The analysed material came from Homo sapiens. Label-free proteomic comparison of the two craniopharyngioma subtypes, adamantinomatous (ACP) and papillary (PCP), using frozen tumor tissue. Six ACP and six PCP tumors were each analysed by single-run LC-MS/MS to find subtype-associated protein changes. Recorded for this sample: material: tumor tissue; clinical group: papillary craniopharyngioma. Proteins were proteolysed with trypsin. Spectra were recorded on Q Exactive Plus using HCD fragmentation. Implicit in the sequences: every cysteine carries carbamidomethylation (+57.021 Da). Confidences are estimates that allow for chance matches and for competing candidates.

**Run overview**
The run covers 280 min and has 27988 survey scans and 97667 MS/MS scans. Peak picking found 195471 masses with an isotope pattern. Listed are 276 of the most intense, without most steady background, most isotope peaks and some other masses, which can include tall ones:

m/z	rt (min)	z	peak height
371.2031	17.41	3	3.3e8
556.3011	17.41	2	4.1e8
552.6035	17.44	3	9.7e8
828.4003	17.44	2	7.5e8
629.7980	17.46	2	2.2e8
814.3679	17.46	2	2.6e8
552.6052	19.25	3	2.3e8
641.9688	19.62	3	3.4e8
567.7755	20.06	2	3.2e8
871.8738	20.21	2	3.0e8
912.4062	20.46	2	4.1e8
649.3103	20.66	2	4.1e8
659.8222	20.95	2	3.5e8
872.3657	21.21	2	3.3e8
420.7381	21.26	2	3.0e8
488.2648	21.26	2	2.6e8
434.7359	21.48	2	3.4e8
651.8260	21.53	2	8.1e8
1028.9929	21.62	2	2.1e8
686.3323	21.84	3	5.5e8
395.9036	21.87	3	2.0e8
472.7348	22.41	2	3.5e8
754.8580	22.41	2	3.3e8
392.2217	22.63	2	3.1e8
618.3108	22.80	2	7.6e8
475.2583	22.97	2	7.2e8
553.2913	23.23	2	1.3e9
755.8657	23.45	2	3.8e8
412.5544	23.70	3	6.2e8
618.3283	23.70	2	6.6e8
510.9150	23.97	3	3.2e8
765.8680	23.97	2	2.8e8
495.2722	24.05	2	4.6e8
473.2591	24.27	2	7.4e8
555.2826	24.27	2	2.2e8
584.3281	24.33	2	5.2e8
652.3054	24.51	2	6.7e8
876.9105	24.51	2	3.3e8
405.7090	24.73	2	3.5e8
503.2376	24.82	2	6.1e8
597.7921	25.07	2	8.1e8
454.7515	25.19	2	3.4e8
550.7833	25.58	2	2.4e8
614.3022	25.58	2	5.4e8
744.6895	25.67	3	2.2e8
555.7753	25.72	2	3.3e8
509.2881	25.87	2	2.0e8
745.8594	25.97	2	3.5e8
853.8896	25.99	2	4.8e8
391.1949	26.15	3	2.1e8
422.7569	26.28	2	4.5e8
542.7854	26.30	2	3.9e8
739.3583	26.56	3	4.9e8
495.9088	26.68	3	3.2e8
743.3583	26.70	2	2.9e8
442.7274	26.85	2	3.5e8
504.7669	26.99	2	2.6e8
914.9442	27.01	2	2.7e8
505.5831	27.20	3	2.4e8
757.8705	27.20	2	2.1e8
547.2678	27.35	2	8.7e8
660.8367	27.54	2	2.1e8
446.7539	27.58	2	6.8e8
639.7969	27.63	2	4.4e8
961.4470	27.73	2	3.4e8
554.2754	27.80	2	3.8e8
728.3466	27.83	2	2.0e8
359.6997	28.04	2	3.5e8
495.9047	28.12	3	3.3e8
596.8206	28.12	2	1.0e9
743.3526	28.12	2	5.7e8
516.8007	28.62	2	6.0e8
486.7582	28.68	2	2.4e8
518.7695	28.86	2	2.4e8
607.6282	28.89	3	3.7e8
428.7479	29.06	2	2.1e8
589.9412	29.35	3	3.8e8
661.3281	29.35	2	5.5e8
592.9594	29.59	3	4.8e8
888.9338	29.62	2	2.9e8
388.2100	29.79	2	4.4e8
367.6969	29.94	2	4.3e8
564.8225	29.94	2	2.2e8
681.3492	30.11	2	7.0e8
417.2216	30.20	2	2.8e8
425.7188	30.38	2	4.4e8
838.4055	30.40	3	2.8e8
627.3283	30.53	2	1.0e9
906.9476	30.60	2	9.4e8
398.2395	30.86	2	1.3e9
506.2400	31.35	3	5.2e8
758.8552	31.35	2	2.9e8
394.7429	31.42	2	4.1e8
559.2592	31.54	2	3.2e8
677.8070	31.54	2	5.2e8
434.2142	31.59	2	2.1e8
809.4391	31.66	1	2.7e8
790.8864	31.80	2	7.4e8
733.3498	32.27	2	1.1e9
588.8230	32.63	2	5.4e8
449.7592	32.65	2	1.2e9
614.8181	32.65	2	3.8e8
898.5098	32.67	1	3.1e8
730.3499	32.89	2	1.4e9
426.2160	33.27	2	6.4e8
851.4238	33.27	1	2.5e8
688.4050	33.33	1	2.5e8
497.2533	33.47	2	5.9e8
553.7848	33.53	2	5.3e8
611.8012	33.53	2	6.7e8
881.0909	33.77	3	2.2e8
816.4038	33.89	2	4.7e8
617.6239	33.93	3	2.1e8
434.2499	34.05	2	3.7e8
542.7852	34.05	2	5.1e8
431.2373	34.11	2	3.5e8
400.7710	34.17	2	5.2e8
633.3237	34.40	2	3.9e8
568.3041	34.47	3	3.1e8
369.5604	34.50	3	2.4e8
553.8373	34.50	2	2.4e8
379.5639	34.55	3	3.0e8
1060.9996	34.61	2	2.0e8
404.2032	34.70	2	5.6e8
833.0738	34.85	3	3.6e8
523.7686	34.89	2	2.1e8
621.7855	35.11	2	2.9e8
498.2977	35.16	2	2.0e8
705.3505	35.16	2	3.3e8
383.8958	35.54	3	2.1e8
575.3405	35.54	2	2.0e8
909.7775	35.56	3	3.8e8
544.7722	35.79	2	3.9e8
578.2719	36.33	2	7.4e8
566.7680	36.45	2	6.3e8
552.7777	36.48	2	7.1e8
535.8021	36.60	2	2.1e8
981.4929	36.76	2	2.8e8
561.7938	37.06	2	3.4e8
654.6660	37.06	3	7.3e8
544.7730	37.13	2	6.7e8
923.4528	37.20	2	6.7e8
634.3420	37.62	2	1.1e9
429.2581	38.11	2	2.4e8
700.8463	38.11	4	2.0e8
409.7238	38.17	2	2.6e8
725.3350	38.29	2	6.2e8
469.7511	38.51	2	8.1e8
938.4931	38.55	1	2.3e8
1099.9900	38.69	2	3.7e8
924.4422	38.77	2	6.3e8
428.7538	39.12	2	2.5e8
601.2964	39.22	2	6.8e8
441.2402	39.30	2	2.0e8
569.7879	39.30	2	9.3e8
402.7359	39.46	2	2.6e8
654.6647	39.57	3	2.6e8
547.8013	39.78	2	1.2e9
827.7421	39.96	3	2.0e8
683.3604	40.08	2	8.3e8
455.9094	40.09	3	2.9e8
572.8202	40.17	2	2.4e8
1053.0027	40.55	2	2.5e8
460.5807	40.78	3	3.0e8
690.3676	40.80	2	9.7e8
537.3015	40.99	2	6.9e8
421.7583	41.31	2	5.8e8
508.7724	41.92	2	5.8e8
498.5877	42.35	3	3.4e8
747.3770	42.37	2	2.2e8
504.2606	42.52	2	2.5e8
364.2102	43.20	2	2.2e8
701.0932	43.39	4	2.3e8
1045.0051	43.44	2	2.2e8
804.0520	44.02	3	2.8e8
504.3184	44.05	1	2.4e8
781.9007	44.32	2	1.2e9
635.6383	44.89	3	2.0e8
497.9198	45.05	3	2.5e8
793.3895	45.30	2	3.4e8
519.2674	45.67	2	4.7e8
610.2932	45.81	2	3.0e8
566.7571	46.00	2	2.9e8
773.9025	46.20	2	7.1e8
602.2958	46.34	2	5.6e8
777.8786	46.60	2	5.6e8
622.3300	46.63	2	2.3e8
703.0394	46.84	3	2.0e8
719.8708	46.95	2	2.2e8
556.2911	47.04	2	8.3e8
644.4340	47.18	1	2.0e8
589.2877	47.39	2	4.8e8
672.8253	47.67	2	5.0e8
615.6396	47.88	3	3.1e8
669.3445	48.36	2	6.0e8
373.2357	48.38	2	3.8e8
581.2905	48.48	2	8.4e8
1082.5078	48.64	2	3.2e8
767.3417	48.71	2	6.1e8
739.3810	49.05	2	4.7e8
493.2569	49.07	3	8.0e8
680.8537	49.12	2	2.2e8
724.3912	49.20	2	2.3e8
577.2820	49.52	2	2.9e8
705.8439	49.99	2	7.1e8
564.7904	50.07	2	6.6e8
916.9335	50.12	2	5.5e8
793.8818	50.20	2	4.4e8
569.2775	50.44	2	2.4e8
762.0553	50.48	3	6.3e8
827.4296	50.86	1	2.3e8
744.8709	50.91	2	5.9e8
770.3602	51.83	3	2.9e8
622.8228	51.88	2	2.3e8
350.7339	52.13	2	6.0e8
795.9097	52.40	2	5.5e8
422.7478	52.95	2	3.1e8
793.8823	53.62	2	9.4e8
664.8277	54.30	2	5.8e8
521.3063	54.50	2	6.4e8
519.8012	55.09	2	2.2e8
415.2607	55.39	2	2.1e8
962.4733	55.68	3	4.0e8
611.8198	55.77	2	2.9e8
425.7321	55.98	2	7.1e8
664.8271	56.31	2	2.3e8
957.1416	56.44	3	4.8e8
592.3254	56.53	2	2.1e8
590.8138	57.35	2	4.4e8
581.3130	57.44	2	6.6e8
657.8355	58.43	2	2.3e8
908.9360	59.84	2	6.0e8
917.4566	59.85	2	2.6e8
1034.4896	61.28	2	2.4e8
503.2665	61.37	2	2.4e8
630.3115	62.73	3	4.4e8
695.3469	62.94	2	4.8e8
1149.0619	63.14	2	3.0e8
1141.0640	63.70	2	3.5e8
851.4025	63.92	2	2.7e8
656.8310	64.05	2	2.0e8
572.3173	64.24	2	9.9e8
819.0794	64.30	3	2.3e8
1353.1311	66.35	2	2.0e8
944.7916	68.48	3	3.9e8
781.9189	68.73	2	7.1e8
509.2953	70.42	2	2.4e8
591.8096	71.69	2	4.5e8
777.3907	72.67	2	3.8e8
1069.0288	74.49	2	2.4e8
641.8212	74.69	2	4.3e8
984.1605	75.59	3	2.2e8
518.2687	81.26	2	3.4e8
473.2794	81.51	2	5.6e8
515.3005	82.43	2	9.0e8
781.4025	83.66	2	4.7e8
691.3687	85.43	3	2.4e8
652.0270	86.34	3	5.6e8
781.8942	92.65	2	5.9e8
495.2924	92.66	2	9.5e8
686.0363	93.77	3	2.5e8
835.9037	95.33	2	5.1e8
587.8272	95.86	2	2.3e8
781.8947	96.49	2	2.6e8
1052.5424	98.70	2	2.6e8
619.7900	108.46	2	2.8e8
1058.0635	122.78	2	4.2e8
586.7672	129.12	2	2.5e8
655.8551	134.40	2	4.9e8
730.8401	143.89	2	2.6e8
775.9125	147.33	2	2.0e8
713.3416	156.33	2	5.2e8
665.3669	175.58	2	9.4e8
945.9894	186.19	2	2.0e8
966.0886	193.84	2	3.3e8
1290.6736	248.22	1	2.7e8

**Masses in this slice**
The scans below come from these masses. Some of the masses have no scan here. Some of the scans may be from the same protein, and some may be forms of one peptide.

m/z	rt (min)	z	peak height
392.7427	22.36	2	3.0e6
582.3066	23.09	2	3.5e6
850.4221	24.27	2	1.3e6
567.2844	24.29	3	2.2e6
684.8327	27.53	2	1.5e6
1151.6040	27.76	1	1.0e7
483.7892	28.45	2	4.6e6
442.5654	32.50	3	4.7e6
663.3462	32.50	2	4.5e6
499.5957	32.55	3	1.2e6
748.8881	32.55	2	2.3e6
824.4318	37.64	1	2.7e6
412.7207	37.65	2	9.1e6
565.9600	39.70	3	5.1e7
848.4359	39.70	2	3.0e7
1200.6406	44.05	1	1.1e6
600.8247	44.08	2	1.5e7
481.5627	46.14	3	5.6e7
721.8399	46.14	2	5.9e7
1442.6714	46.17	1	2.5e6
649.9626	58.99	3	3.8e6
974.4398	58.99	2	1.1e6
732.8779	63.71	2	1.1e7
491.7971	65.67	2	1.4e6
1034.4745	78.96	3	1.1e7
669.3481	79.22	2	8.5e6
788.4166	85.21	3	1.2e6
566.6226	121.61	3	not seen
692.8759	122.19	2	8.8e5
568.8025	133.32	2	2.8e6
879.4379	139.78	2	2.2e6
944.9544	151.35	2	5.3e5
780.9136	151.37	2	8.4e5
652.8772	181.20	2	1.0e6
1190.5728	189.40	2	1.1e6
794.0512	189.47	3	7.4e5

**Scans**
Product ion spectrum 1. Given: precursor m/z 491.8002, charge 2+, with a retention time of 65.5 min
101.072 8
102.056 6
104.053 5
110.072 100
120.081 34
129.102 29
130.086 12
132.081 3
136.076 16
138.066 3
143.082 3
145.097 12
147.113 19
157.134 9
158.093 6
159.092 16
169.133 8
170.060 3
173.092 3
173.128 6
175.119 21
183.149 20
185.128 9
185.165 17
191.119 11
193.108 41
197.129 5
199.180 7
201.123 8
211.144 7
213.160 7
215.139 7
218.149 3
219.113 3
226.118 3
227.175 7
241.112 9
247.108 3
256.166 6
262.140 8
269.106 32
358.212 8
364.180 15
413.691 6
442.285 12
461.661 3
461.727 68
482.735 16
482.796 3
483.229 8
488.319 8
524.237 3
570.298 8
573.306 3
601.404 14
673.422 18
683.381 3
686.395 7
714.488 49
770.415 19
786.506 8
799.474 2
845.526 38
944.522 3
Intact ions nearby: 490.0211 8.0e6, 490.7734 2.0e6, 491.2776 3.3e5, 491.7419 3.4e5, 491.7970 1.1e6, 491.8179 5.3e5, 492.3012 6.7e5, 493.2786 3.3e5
Peptide matches:
1. HMLLLLSR (0.90)
Protein: Protein-glutamine gamma-glutamyltransferase K (TGM1, P22735)
Peak annotations:
ion	m/z
M immonium	104.053
H immonium	110.072
y_1-NH3	158.093
y_1	175.119
a_2	241.112
b_2	269.106
y_3-NH3	358.212
b_3-H2O	364.180
parent-H2O^2+	482.796
y_4	488.319
y_5	601.404
y_6	714.488
y_7	845.526

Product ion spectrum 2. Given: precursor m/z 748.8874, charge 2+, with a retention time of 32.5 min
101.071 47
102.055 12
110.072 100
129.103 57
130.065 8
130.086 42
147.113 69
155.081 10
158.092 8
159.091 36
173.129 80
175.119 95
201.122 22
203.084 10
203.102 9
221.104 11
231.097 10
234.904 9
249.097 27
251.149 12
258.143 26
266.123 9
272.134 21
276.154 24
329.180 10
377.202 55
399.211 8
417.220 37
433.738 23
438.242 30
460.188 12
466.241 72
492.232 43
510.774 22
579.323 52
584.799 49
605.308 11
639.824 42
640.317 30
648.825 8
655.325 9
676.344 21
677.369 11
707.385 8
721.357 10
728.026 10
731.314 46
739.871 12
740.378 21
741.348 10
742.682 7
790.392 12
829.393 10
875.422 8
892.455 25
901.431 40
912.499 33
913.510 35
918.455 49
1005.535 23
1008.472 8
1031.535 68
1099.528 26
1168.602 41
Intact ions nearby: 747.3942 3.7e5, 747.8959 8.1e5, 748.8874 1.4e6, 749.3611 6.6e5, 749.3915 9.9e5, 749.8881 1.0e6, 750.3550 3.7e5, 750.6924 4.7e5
Peptide matches:
1. SIQHIQNAIDTEK (0.99)
Protein: ATP synthase peripheral stalk subunit b, mitochondrial (ATP5PB, P24539)
Peak annotations:
ion	m/z
Q immonium	101.071
E immonium	102.055
H immonium	110.072
y_1-H2O	129.103
y_1-NH3	130.086
y_1	147.113
a_2	173.129
b_2	201.122
internal TE-CO	203.102
internal TE	231.097
internal HI	251.149
y_2-H2O	258.143
internal QH	266.123
y_2	276.154
b_3	329.180
y_3	377.202
a_4	438.242
b_4	466.241
y_4	492.232
b_5	579.323
y_10^2+	584.799
y_5	605.308
y_11-H2O^2+	639.824
y_11-NH3^2+	640.317
y_11^2+	648.825
y_6	676.344
b_6	707.385
parent-H2O^2+	739.871
parent-NH3^2+	740.378
y_7	790.392
b_8-NH3	875.422
b_8	892.455
y_8-NH3	901.431
y_8	918.455
b_9	1005.535
y_9	1031.535
y_10	1168.602

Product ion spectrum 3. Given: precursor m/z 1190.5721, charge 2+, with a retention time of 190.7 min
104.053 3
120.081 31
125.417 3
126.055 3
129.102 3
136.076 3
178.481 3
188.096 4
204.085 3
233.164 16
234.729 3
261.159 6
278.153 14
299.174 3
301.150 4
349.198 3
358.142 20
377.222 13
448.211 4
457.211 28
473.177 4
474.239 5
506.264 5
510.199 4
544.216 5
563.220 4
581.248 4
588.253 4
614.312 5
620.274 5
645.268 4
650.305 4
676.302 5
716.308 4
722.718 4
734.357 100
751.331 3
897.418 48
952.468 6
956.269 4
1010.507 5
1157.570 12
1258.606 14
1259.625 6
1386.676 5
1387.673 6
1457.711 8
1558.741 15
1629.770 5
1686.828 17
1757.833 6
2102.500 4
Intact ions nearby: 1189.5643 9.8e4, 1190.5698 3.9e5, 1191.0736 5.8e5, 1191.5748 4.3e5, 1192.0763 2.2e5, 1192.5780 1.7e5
Peptide matches:
1. FISGSMAGATAQTFIYPMEVMK (0.99)
Protein: Mitochondrial adenyl nucleotide antiporter SLC25A24 (SLC25A24, Q6NUK1)
Peak annotations:
ion	m/z
M immonium	104.053
F immonium	120.081
y_1-H2O	129.102
Y immonium	136.076
a_2	233.164
b_2	261.159
y_2	278.153
internal TAQ	301.150
internal PME	358.142
y_3	377.222
internal PMEV	457.211
b_5-H2O	474.239
y_4	506.264
internal PMEVM	588.253
y_5-NH3	620.274
b_7-H2O	676.302
y_6	734.357
b_8	751.331
y_7	897.418
y_8	1010.507
y_9	1157.570
y_10	1258.606
y_11	1386.676
y_11 13C	1387.673
y_12	1457.711
y_13	1558.741
y_14	1629.770
y_15	1686.828
y_16	1757.833

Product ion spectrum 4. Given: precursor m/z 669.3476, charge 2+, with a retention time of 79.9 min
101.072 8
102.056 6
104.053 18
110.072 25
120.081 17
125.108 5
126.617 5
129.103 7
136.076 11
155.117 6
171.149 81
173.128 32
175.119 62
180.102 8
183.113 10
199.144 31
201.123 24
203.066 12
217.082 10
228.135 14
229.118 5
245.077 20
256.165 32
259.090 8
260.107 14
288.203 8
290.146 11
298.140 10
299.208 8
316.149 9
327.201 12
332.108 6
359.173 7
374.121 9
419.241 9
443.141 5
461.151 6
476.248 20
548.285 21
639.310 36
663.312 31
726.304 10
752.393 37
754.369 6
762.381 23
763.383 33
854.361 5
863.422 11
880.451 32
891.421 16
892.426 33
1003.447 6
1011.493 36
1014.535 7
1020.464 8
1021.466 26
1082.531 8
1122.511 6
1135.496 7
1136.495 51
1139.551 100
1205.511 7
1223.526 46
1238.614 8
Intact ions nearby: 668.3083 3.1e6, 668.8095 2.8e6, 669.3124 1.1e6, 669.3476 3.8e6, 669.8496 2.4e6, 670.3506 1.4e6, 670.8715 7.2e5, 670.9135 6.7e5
Peptide matches:
1. VVGAMQLYSVDR (0.99)
Protein: Clathrin heavy chain 1 (CLTC, Q00610) (or a close relative)
Peak annotations:
ion	m/z
Q immonium	101.072
M immonium	104.053
Y immonium	136.076
a_2	171.149
y_1	175.119
b_2	199.144
internal VGA	228.135
b_3	256.165
internal MQ	260.107
y_2	290.146
a_4	299.208
b_4	327.201
internal VGAM	359.173
y_4	476.248
y_5	639.310
y_6	752.393
y_7-NH3	863.422
y_7	880.451
y_8	1011.493
y_9	1082.531
y_10	1139.551
y_11	1238.614

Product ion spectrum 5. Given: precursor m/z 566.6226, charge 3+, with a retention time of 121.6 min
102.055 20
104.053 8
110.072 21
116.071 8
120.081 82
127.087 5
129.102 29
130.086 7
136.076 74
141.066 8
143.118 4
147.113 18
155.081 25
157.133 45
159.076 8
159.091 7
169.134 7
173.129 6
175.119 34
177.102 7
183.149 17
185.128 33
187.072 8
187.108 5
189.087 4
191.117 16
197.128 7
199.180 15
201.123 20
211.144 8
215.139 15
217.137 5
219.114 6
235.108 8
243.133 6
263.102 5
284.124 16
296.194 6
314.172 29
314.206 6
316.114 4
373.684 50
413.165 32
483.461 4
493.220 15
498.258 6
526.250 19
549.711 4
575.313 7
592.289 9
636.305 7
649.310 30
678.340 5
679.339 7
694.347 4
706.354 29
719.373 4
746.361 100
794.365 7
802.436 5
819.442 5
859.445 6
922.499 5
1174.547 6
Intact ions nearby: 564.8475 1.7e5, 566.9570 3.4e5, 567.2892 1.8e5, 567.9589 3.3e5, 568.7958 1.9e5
Peptide matches:
1. ALEIPGEELPGVCSAR (0.99)
Protein: NADPH:adrenodoxin oxidoreductase, mitochondrial (FDXR, P22570)
Peak annotations:
ion	m/z
E immonium	102.055
a_2	157.133
y_1	175.119
b_2	185.128
internal PGE	284.124
b_3	314.172
internal GEE	316.114
y_7^2+	373.684
internal PGEE	413.165
y_4	493.220
internal PGEEL	526.250
y_5	592.289
y_12^2+	636.305
y_6	649.310
y_7	746.361
y_8	859.445
y_11	1174.547

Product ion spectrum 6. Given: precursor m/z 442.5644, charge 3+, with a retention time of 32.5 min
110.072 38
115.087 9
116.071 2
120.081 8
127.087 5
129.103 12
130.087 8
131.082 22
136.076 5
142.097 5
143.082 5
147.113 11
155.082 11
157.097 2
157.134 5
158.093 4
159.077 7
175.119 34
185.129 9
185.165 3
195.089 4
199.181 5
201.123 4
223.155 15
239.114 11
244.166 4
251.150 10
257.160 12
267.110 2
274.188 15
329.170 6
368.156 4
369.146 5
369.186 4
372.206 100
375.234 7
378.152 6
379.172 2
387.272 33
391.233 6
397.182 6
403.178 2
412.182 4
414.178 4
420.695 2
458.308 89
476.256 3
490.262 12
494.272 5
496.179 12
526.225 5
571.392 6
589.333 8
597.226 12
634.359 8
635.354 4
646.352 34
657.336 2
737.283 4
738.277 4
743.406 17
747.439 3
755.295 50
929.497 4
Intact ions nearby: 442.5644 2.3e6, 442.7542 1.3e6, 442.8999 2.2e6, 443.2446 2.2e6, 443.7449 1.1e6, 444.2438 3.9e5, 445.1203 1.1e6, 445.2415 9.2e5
Peptide matches:
1. SATHENDIALVR (0.99)
Protein: Transmembrane protease serine 11D (TMPRSS11D, O60235)
Peak annotations:
ion	m/z
H immonium	110.072
a_2	131.082
internal IA-CO	157.134
y_1-NH3	158.093
b_2	159.077
y_1	175.119
internal IA	185.129
internal TH	239.114
y_2-NH3	257.160
internal HE	267.110
y_2	274.188
internal THE	368.156
b_7-H2O^2+	369.146
a_4	369.186
b_7^2+	378.152
b_4-H2O	379.172
y_3	387.272
b_4	397.182
y_4	458.308
internal HEND	496.179
b_5	526.225
y_5	571.392
b_7-H2O	737.283
b_7	755.295
y_8	929.497

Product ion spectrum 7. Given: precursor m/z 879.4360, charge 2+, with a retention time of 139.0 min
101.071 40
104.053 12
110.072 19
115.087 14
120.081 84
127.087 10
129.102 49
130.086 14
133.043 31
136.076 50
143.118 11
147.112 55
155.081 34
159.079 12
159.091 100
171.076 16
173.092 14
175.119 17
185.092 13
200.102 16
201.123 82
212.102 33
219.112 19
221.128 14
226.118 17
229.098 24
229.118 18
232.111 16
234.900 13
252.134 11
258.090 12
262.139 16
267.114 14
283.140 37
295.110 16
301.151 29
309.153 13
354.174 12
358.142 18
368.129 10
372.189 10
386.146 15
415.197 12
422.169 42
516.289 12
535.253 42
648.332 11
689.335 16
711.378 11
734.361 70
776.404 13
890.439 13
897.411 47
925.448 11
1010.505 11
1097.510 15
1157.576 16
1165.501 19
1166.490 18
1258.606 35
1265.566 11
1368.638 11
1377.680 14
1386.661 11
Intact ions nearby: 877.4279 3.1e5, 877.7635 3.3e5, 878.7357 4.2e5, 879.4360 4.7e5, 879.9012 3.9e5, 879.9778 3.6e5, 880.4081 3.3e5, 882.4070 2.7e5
Compared with scan 3, the neutral mass is about 622.27 Da lighter. Shared peaks include that scan's y_6, y_7, y_8, y_9, y_10 and y_11.
Peptide matches:
1. AGATAQTFIYPMEVMK (0.99)
Protein: Mitochondrial adenyl nucleotide antiporter SLC25A24 (SLC25A24, Q6NUK1)
Peak annotations:
ion	m/z
a_2	101.071
M immonium	104.053
F immonium	120.081
y_1-H2O	129.102
y_1-NH3	130.086
Y immonium	136.076
y_1	147.112
b_3	200.102
b_4-H2O	283.140
b_4	301.151
b_5-H2O	354.174
internal PME	358.142
b_5	372.189
y_6	734.361
y_7	897.411
y_8	1010.505
y_9	1157.576
y_10	1258.606
y_11	1386.661

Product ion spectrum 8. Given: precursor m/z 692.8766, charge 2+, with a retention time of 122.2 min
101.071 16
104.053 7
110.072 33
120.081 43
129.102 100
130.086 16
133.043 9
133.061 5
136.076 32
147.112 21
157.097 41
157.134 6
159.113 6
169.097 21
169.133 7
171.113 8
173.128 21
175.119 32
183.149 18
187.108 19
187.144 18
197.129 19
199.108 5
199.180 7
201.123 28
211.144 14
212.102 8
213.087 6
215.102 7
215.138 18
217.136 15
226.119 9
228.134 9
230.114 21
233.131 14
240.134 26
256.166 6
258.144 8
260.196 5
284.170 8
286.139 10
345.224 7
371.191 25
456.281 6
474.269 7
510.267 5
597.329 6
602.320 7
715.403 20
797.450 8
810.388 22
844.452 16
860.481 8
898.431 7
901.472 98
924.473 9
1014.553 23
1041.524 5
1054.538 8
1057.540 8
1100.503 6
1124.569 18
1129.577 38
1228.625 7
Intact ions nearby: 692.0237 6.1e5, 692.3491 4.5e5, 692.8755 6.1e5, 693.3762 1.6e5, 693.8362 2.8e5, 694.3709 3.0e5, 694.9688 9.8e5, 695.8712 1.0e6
Peptide matches:
1. GVVDIGELQEGLR (0.99)
Protein: Mitochondrial adenyl nucleotide antiporter SLC25A24 (SLC25A24, Q6NUK1)
Peak annotations:
ion	m/z
Q immonium	101.071
a_2	129.102
b_2	157.097
y_1	175.119
b_3	256.166
internal DIG	286.139
y_3	345.224
b_4	371.191
y_4	474.269
y_5	602.320
y_6	715.403
y_7	844.452
y_8	901.472
y_9	1014.553
y_10	1129.577

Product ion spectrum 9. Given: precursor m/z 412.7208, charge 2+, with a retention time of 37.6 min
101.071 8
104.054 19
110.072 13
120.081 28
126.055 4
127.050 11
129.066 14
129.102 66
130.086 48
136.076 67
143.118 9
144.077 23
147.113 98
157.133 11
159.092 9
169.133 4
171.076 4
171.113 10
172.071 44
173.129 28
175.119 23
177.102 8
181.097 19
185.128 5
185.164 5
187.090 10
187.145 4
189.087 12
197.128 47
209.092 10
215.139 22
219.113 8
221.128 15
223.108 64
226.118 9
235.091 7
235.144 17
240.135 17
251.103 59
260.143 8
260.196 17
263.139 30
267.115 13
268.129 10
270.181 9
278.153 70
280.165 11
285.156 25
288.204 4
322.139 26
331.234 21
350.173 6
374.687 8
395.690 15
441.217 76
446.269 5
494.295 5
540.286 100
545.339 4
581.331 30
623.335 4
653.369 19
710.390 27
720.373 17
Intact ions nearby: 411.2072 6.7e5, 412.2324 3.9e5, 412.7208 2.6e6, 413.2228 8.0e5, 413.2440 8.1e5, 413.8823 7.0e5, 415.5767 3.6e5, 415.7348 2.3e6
Peptide matches:
1. NGLVYMK (0.99)
Protein: Protein-glutamine gamma-glutamyltransferase K (TGM1, P22735)
Peak annotations:
ion	m/z
M immonium	104.054
y_1-H2O	129.102
y_1-NH3	130.086
Y immonium	136.076
internal GL-CO	143.118
a_2	144.077
y_1	147.113
internal GL	171.113
b_2	172.071
internal VY-CO	235.144
y_2-H2O	260.143
internal VY	263.139
b_3-NH3	268.129
internal GLV	270.181
y_2	278.153
b_3	285.156
y_3	441.217
y_4	540.286
y_5	653.369
y_6	710.390

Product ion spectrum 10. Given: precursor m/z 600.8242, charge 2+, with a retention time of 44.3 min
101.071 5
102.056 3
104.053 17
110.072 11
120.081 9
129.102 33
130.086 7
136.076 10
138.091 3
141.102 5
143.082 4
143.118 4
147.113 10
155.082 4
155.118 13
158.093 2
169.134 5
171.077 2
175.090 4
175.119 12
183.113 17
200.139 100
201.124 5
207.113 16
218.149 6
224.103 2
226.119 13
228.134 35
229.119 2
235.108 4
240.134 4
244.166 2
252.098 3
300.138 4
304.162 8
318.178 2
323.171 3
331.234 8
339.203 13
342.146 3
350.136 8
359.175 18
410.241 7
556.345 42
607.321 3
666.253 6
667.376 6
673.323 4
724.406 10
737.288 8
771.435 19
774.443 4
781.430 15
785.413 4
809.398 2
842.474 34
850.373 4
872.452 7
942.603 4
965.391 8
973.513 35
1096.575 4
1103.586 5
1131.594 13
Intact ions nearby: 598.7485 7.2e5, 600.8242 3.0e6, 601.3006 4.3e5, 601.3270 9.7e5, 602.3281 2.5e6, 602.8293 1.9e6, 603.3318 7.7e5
Peptide matches:
1. NLMASQPQLAK (0.99)
Protein: Plakophilin-1 (PKP1, Q13835)
Peak annotations:
ion	m/z
Q immonium	101.071
M immonium	104.053
y_1-H2O	129.102
y_1-NH3	130.086
y_1	147.113
a_2	200.139
y_2-NH3	201.124
y_2	218.149
internal QP	226.119
b_2	228.134
y_3	331.234
internal PQL	339.203
b_3-NH3	342.146
b_3	359.175
internal PQLA	410.241
y_5	556.345
y_6-NH3	667.376
y_7	771.435
y_8	842.474
y_9	973.513

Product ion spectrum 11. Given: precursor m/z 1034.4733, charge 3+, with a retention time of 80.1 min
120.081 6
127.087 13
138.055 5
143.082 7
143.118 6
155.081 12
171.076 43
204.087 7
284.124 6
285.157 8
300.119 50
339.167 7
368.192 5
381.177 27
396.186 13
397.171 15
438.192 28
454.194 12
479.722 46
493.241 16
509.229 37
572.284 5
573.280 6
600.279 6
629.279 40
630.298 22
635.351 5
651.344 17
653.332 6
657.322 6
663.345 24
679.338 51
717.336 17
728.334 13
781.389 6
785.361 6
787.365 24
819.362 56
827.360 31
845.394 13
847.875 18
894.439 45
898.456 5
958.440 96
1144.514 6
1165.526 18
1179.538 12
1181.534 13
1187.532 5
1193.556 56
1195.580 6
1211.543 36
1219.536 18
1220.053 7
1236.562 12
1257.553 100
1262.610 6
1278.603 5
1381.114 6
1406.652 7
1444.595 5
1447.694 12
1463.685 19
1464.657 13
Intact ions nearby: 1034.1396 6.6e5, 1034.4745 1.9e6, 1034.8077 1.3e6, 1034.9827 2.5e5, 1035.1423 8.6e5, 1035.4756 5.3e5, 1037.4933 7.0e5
Peptide matches:
1. GSMGHPGMPGGMGTPGEPGPQGPPGSRGPPGM[Oxidation]R isolated at M+3 (0.55)
2. none of these (0.45)
Peak annotations:
ion	m/z
b_6^2+	284.124
y_5	573.280
y_6	630.298
y_17^2+	845.394
y_27-H2O^2+	1257.553

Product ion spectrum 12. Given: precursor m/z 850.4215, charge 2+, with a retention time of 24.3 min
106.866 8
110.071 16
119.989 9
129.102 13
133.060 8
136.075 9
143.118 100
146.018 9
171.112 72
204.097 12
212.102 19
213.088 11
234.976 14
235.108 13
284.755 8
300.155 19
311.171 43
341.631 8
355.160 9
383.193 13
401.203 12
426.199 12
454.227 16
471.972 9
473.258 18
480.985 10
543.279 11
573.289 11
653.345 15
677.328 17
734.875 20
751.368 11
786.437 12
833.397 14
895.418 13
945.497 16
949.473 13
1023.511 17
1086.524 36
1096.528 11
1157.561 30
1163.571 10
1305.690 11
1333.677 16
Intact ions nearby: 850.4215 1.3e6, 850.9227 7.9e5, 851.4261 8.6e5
Peptide matches:
1. AVETAAAHGSKPNVYAN (0.99)
Protein: Protein-glutamine gamma-glutamyltransferase K (TGM1, P22735)
Peak annotations:
ion	m/z
H immonium	110.071
y_1	133.060
Y immonium	136.075
a_2	143.118
b_2	171.112
y_2	204.097
internal PN	212.102
internal YA	235.108
b_3	300.155
internal PNV	311.171
b_4-H2O	383.193
b_4	401.203
b_5-H2O	454.227
b_6	543.279
y_6	677.328
b_8	751.368
b_10	895.418
y_9	949.473
b_11	1023.511
y_10	1086.524
y_11	1157.561
a_14	1305.690
b_14	1333.677

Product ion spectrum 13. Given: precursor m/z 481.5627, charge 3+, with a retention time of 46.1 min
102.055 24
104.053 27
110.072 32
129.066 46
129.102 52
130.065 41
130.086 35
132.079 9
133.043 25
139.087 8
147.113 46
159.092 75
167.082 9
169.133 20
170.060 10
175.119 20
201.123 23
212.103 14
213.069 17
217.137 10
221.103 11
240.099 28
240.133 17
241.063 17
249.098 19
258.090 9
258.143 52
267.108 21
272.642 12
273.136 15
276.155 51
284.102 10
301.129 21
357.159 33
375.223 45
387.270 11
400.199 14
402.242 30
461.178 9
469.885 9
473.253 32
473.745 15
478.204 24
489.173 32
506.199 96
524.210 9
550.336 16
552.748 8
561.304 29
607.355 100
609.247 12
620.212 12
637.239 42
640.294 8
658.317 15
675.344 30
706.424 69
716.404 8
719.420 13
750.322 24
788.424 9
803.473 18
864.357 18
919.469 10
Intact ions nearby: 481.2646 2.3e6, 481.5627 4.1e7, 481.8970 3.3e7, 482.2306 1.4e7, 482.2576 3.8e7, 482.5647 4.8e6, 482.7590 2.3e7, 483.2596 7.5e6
Peptide matches:
1. EQEHMINWVEK (0.99)
Protein: ATP synthase peripheral stalk subunit b, mitochondrial (ATP5PB, P24539)
Peak annotations:
ion	m/z
a_1	102.055
M immonium	104.053
H immonium	110.072
y_1-H2O	129.102
y_1-NH3	130.086
y_1	147.113
W immonium	159.092
b_2-H2O	240.099
internal EH-H2O	249.098
y_2-H2O	258.143
internal EH	267.108
y_4-NH3^2+	272.642
internal NW-CO	273.136
y_2	276.155
internal NW	301.129
y_3	375.223
internal NWV	400.199
b_4-H2O	506.199
b_4	524.210
y_4	561.304
b_5-H2O	637.239
y_5-NH3	658.317
y_5	675.344
b_6-H2O	750.322
y_6	788.424
y_7	919.469

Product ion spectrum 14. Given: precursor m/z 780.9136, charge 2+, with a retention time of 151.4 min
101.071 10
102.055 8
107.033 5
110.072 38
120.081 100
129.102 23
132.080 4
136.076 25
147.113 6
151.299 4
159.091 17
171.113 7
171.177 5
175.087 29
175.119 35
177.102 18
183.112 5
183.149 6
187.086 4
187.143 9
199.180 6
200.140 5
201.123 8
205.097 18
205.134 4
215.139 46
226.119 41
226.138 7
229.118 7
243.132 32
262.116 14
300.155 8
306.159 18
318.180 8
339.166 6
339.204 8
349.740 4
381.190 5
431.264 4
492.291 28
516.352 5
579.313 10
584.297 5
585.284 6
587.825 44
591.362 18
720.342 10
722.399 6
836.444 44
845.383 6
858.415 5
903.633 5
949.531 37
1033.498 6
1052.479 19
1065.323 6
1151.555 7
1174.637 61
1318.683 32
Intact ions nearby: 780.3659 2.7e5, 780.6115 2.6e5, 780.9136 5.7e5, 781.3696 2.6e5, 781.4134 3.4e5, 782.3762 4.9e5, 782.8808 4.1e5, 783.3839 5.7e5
Peptide matches:
1. LEGSPQLNMVGLFR (0.99)
Protein: Mitochondrial adenyl nucleotide antiporter SLC25A24 (SLC25A24, Q6NUK1)
Peak annotations:
ion	m/z
Q immonium	101.071
E immonium	102.055
F immonium	120.081
internal GL	171.113
y_1	175.119
a_2	215.139
internal PQ	226.119
b_2	243.132
b_3	300.155
internal GLF	318.180
internal PQL	339.204
y_4	492.291
y_10-NH3^2+	579.313
y_10^2+	587.825
y_5	591.362
y_6	722.399
y_7	836.444
y_8	949.531
y_10	1174.637
y_12	1318.683

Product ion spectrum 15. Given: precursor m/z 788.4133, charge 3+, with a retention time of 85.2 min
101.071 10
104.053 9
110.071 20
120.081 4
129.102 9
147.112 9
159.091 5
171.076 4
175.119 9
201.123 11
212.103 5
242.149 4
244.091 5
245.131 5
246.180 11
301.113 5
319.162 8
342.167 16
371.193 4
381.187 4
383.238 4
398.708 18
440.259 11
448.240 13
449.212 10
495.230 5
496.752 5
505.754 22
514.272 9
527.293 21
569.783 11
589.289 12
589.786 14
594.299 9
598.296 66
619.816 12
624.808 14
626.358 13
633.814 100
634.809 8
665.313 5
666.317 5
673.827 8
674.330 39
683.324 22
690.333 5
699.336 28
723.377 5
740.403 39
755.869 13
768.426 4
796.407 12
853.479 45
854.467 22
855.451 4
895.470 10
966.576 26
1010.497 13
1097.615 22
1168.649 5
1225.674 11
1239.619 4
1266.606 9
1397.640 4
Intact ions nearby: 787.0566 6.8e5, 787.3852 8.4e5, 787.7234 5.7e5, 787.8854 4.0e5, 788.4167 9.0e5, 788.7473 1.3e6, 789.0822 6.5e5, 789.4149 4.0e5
Peptide matches:
1. EYRPHLVDQGAMLLNVSGHVK (0.99)
Protein: Protein-glutamine gamma-glutamyltransferase K (TGM1, P22735)
Peak annotations:
ion	m/z
Q immonium	101.071
M immonium	104.053
H immonium	110.071
y_1-H2O	129.102
y_1	147.112
internal DQ	244.091
internal ML	245.131
y_2	246.180
internal DQG	301.113
b_5^2+	342.167
internal VSGH	381.187
y_3	383.238
b_6^2+	398.708
y_4	440.259
b_7^2+	448.240
b_3	449.212
b_8-H2O^2+	496.752
b_8^2+	505.754
y_5	527.293
b_9^2+	569.783
b_10-H2O^2+	589.289
b_10-NH3^2+	589.786
b_10^2+	598.296
b_11-H2O^2+	624.808
y_6	626.358
b_11^2+	633.814
b_5-H2O	665.313
b_5	683.324
b_12-H2O^2+	690.333
b_12^2+	699.336
y_7-NH3	723.377
y_7	740.403
b_13^2+	755.869
b_6	796.407
y_8	853.479
b_7	895.470
y_9	966.576
b_8	1010.497
y_10	1097.615
y_11	1168.649
y_12	1225.674
b_11	1266.606
b_12	1397.640

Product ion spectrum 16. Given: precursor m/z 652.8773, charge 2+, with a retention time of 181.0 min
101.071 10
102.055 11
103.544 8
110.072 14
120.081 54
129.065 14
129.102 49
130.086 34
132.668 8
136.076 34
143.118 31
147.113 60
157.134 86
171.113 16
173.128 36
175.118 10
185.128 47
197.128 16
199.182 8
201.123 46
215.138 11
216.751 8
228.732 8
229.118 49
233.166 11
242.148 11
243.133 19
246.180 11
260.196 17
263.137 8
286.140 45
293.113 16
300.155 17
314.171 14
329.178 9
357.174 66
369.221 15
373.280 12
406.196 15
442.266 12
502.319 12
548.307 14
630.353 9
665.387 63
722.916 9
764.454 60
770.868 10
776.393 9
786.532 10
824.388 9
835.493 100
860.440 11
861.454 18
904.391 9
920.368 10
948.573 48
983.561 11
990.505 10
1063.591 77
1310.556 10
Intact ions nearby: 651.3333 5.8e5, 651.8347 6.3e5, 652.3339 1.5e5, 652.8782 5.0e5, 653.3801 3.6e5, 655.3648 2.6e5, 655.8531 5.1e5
Peptide matches:
1. AGIDLAVYELLK (0.99)
Protein: Mitochondrial adenyl nucleotide antiporter SLC25A24 (SLC25A24, Q6NUK1)
Peak annotations:
ion	m/z
a_2	101.071
E immonium	102.055
b_2	129.065
y_1-H2O	129.102
y_1-NH3	130.086
Y immonium	136.076
internal GI-CO	143.118
y_1	147.113
internal LA-CO	157.134
internal GI	171.113
internal LA	185.128
internal ID-CO	201.123
internal EL-CO	215.138
internal ID	229.118
b_3	242.148
internal EL	243.133
y_2	260.196
internal VY	263.137
internal GID	286.140
internal YE	293.113
internal DLA	300.155
b_4	357.174
y_3	373.280
internal YEL	406.196
y_4	502.319
y_5	665.387
y_6	764.454
y_7	835.493
y_8	948.573
y_9	1063.591

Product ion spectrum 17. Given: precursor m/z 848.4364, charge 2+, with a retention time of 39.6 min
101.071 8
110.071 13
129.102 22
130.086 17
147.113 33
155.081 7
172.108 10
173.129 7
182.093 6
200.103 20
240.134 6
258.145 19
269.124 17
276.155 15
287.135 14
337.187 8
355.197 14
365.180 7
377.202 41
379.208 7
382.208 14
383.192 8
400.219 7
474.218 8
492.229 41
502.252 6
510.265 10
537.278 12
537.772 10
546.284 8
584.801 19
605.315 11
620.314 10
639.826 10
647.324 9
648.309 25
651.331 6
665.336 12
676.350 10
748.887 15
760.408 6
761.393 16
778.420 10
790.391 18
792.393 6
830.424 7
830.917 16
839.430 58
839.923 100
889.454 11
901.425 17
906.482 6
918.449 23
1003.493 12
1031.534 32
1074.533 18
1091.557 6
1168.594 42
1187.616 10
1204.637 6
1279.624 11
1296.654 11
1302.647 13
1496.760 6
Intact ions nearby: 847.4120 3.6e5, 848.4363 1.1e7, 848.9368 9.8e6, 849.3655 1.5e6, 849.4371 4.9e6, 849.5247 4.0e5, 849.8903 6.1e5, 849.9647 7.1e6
Against scan 2, the neutral mass is about 199.10 Da heavier. Recurring here: scan 2's y_4, y_5, y_6, y_7, y_8, y_9, y_10 and y_10^2+. Shifted by that mass: that scan's b_2 to 400.219 (b_4 here), b_4 to 665.336 (b_6 here), b_5 to 778.420 (b_7 here), b_6 to 906.482 (b_8 here), b_8 to 1091.557 (b_10 here).
Peptide matches:
1. QASIQHIQNAIDTEK (0.99)
Protein: ATP synthase peripheral stalk subunit b, mitochondrial (ATP5PB, P24539)
Peak annotations:
ion	m/z
a_1	101.071
H immonium	110.071
y_1-H2O	129.102
y_1-NH3	130.086
y_1	147.113
a_2	172.108
b_2-H2O	182.093
b_2	200.103
y_2-H2O	258.145
b_3-H2O	269.124
y_2	276.155
b_3	287.135
y_3	377.202
internal IQH	379.208
b_4-H2O	382.208
b_4-NH3	383.192
b_4	400.219
y_4-H2O	474.218
y_4	492.229
b_9-NH3^2+	502.252
b_5-H2O	510.265
b_10-H2O^2+	537.278
b_10-NH3^2+	537.772
b_10^2+	546.284
y_10^2+	584.801
y_5	605.315
y_11-H2O^2+	639.826
b_6-H2O	647.324
b_6-NH3	648.309
b_12-H2O^2+	651.331
b_6	665.336
y_6	676.350
y_13^2+	748.887
b_7-H2O	760.408
b_7-NH3	761.393
b_7	778.420
y_7	790.391
parent-H2O^2+	839.430
parent-NH3^2+	839.923
b_8-NH3	889.454
y_8-NH3	901.425
b_8	906.482
y_8	918.449
b_9-NH3	1003.493
y_9	1031.534
b_10-NH3	1074.533
b_10	1091.557
y_10	1168.594
b_11-NH3	1187.616
b_11	1204.637
y_11-NH3	1279.624
y_11	1296.654
b_12-NH3	1302.647
y_13	1496.760

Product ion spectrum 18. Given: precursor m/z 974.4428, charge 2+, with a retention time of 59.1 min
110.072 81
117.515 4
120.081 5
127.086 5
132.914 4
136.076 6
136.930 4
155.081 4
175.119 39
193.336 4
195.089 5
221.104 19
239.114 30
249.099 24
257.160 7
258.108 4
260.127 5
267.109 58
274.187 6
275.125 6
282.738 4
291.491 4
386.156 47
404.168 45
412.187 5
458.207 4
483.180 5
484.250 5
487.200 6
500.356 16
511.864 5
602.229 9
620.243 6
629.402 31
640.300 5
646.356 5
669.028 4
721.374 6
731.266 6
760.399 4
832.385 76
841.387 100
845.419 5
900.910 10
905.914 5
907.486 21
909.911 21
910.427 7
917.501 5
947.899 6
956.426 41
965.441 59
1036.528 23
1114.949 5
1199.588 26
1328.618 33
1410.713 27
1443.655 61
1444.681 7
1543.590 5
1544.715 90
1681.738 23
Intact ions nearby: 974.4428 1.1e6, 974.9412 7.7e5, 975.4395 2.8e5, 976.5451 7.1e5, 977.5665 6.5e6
Peptide matches:
1. EHHTDEYEYDELIVR (0.99)
Protein: Protein-glutamine gamma-glutamyltransferase K (TGM1, P22735)
Peak annotations:
ion	m/z
H immonium	110.072
Y immonium	136.076
y_1	175.119
a_2	239.114
b_2-H2O	249.099
y_2-NH3	257.160
b_2	267.109
y_2	274.187
internal HH	275.125
b_3-H2O	386.156
b_3	404.168
internal HTDE	483.180
b_4-H2O	487.200
y_4	500.356
b_5-H2O	602.229
b_5	620.243
y_5	629.402
b_6-H2O	731.266
y_13-H2O^2+	832.385
y_13^2+	841.387
y_14-H2O^2+	900.910
y_7	907.486
y_14^2+	909.911
parent-H2O^2+	965.441
y_8	1036.528
y_9	1199.588
y_10	1328.618
y_11	1443.655
b_12-H2O	1543.590
y_12	1544.715
y_13	1681.738

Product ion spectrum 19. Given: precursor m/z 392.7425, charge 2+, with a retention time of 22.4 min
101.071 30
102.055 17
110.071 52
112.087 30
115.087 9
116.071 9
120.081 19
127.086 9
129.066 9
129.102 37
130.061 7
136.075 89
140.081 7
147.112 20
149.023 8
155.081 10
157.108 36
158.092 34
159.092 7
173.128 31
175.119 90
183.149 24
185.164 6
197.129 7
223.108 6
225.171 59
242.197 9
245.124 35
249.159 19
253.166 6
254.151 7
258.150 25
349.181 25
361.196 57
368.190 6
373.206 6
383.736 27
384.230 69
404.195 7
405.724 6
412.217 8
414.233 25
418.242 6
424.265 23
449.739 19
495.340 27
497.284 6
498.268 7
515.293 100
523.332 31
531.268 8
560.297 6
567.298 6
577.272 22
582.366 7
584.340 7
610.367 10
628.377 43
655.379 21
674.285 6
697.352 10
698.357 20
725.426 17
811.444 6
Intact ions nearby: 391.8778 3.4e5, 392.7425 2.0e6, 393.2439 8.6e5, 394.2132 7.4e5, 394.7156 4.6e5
Peptide matches:
1. RLPGVSR (0.99)
Protein: Keratin, type II cytoskeletal 6A (KRT6A, P02538) (or a close relative)
Peak annotations:
ion	m/z
R-NH3 immonium	112.087
y_1-H2O	157.108
y_1-NH3	158.092
y_1	175.119
a_2	242.197
y_2-NH3	245.124
b_2-NH3	253.166
internal PGV	254.151
y_5^2+	258.150
parent-H2O^2+	383.736
parent-NH3^2+	384.230
y_4	418.242
b_4	424.265
a_5	495.340
y_5-H2O	497.284
y_5-NH3	498.268
y_5	515.293
b_5	523.332
b_6	610.367
y_6	628.377

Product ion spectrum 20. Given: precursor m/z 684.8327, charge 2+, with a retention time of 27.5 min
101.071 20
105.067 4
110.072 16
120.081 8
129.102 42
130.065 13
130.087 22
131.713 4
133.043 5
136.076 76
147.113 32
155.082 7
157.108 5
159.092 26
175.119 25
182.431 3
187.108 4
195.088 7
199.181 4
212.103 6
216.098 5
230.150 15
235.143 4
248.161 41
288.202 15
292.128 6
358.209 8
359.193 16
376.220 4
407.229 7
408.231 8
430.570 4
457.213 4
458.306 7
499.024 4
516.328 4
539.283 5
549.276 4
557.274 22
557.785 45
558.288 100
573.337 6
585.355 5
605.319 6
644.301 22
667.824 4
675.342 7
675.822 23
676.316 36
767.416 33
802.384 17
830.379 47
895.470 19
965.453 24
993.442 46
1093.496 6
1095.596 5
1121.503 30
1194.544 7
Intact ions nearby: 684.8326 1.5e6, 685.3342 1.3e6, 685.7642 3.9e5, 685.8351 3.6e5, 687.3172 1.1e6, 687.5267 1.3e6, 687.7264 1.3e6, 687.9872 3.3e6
Peptide matches:
1. RAEAESWYQTK (0.99)
Protein: Keratin, type II cytoskeletal 6A (KRT6A, P02538) (or a close relative)
Peak annotations:
ion	m/z
Q immonium	101.071
y_1-H2O	129.102
y_1-NH3	130.087
Y immonium	136.076
y_1	147.113
W immonium	159.092
y_2-H2O	230.150
y_2	248.161
internal YQ	292.128
y_3-H2O	358.209
y_3-NH3	359.193
y_3	376.220
y_4	539.283
b_5	557.274
b_6	644.301
parent-H2O^2+	675.822
parent-NH3^2+	676.316
a_7	802.384
b_7	830.379
a_8	965.453
b_8	993.442
b_9	1121.503
y_10-H2O	1194.544

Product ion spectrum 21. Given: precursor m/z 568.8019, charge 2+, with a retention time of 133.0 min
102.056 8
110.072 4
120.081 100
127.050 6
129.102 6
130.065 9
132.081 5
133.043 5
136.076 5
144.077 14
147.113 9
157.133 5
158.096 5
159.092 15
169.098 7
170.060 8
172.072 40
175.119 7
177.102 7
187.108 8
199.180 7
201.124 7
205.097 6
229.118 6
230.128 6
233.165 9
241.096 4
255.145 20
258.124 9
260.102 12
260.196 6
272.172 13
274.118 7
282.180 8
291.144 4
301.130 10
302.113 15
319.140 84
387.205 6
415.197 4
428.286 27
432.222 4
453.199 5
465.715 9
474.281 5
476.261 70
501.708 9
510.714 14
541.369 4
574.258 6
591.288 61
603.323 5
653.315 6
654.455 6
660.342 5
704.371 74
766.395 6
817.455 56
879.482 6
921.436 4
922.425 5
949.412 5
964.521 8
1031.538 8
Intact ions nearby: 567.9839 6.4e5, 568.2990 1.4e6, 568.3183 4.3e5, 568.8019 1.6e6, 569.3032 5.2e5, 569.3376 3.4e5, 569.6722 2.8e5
Peptide matches:
1. WAIIEEFTK (0.80)
2. none of these (0.20)
Protein: NADH-ubiquinone oxidoreductase chain 2 (MT-ND2, P03891), if the peptide is right
Peak annotations:
ion	m/z
E immonium	102.056
F immonium	120.081
y_1-H2O	129.102
y_1	147.113
W immonium	159.092
a_2	230.128
b_2	258.124
y_5	653.315
y_6	766.395
y_7	879.482

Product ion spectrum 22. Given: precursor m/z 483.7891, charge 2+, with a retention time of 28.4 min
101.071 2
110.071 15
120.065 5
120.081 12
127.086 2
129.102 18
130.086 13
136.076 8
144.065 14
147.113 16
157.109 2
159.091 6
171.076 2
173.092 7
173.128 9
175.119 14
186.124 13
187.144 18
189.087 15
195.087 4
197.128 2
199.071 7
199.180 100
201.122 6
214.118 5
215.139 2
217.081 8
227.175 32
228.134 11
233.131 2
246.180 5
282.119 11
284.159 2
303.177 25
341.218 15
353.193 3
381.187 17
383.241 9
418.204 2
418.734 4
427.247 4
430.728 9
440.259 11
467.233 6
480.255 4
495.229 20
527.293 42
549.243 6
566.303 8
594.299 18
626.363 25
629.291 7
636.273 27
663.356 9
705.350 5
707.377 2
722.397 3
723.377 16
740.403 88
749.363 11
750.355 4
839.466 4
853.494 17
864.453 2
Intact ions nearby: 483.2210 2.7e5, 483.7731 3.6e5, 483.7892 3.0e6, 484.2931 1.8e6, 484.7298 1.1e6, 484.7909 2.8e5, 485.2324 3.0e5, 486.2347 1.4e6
Compared with scan 15, the neutral mass is about 1396.65 Da lighter. Shared peaks include that scan's y_1, y_2, y_3, y_4, y_5, y_6, y_7 and y_8.
Peptide matches:
1. LLNVSGHVK (0.99)
Protein: Protein-glutamine gamma-glutamyltransferase K (TGM1, P22735)
Peak annotations:
ion	m/z
H immonium	110.071
y_1-H2O	129.102
y_1-NH3	130.086
y_1	147.113
internal NV-CO	186.124
internal GH	195.087
a_2	199.180
internal NV	214.118
b_2	227.175
internal LN	228.134
y_2	246.180
internal SGH	282.119
b_3	341.218
internal VSGH	381.187
y_3	383.241
y_8-NH3^2+	418.734
y_8^2+	427.247
y_4	440.259
y_5	527.293
y_6	626.363
y_7-H2O	722.397
y_7-NH3	723.377
y_7	740.403
y_8	853.494

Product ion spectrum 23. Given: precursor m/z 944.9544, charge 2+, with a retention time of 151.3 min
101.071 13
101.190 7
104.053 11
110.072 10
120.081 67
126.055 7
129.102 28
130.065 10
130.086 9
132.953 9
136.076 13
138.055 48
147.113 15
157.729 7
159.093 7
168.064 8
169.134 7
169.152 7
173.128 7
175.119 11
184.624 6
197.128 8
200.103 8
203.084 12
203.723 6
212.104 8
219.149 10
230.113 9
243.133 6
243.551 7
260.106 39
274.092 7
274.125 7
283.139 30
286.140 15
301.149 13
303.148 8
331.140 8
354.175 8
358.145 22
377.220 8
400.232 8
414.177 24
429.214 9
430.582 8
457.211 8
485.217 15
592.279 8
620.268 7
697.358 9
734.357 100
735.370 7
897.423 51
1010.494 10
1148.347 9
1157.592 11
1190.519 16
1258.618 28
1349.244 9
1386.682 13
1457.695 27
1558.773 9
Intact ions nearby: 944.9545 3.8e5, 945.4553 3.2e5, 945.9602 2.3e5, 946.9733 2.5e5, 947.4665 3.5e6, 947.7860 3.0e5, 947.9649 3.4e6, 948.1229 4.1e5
Compared with scan 7, this peptide measures about 131.04 Da heavier. Shared peaks include scan 7's y_1, y_6, y_7, y_8, y_9, y_10 and y_11. Shifted by that mass: that scan's b_3 to 331.140 (b_4 here).
Peptide matches:
1. MAGATAQTFIYPMEVMK (0.99)
Protein: Mitochondrial adenyl nucleotide antiporter SLC25A24 (SLC25A24, Q6NUK1)
Peak annotations:
ion	m/z
Q immonium	101.071
M immonium	104.053
F immonium	120.081
y_1-H2O	129.102
y_1-NH3	130.086
Y immonium	136.076
y_1	147.113
internal AQ	200.103
b_2	203.084
internal QT-H2O	212.104
internal QT	230.113
b_3	260.106
internal TAQ-H2O	283.139
internal TAQ	301.149
a_4	303.148
b_4	331.140
internal PME	358.145
y_3	377.220
b_5-H2O	414.177
internal PMEV	457.211
b_6-H2O	485.217
y_5-NH3	620.268
y_6	734.357
y_7	897.423
y_8	1010.494
y_9	1157.592
y_10	1258.618
y_11	1386.682
y_12	1457.695
y_13	1558.773

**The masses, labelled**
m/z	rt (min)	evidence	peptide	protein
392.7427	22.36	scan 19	RLPGVSR	KRT6A (or a close relative)
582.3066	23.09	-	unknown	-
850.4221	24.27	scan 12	AVETAAAHGSKPNVYAN	TGM1
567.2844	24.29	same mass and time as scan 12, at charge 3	AVETAAAHGSKPNVYAN	TGM1
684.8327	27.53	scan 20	RAEAESWYQTK	KRT6A (or a close relative)
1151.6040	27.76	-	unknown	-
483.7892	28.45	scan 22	LLNVSGHVK	TGM1
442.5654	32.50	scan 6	SATHENDIALVR	TMPRSS11D
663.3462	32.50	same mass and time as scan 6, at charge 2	SATHENDIALVR	TMPRSS11D
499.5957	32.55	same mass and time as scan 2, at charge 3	SIQHIQNAIDTEK	ATP5PB
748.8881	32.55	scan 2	SIQHIQNAIDTEK	ATP5PB
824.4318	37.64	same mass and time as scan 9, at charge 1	NGLVYMK	TGM1
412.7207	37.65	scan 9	NGLVYMK	TGM1
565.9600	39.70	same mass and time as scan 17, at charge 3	QASIQHIQNAIDTEK	ATP5PB
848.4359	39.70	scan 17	QASIQHIQNAIDTEK	ATP5PB
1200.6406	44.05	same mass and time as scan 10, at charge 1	NLMASQPQLAK	PKP1
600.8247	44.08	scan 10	NLMASQPQLAK	PKP1
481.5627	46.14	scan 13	EQEHMINWVEK	ATP5PB
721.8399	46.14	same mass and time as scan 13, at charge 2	EQEHMINWVEK	ATP5PB
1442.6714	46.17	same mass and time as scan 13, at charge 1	EQEHMINWVEK	ATP5PB
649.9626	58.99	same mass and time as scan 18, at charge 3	EHHTDEYEYDELIVR	TGM1
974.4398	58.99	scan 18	EHHTDEYEYDELIVR	TGM1
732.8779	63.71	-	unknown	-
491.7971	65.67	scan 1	HMLLLLSR	TGM1
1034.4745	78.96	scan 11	GSMGHPGMPGGMGTPGEPGPQGPPGSRGPPGM[Oxidation]R isolated at M+3 (uncertain)	-
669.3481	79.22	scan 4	VVGAMQLYSVDR	CLTC (or a close relative)
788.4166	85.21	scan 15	EYRPHLVDQGAMLLNVSGHVK	TGM1
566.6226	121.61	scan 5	ALEIPGEELPGVCSAR	FDXR
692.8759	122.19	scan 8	GVVDIGELQEGLR	SLC25A24
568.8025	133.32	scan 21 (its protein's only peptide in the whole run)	WAIIEEFTK (uncertain)	MT-ND2, if the peptide is right (rests on one peptide)
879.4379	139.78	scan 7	AGATAQTFIYPMEVMK	SLC25A24
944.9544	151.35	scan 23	MAGATAQTFIYPMEVMK	SLC25A24
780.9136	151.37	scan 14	LEGSPQLNMVGLFR	SLC25A24
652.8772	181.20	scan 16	AGIDLAVYELLK	SLC25A24
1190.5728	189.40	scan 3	FISGSMAGATAQTFIYPMEVMK	SLC25A24
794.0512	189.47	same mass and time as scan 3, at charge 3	FISGSMAGATAQTFIYPMEVMK	SLC25A24

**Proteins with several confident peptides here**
- Scans 1, 9, 12, 15, 18 and 22: 6 peptides of Protein-glutamine gamma-glutamyltransferase K (TGM1, P22735). These scans cover residues 128-142, 148-155, 482-488, 556-572 and 654-674 of its 817 residues.
- Scans 2, 13 and 17: 3 peptides of ATP synthase peripheral stalk subunit b, mitochondrial (ATP5PB, P24539). These scans cover residues 140-154 and 211-221 of its 256 residues.
- Scans 3, 7, 8, 14, 16 and 23: 6 peptides of Mitochondrial adenyl nucleotide antiporter SLC25A24 (SLC25A24, Q6NUK1). These scans cover residues 37-49, 292-313, 358-369 and 419-432 of its 477 residues.
- Scans 19 and 20: 2 peptides of Keratin, type II cytoskeletal 6A (KRT6A, P02538). These scans cover residues 24-30 and 349-359 of its 564 residues. Each could also come from a close relative.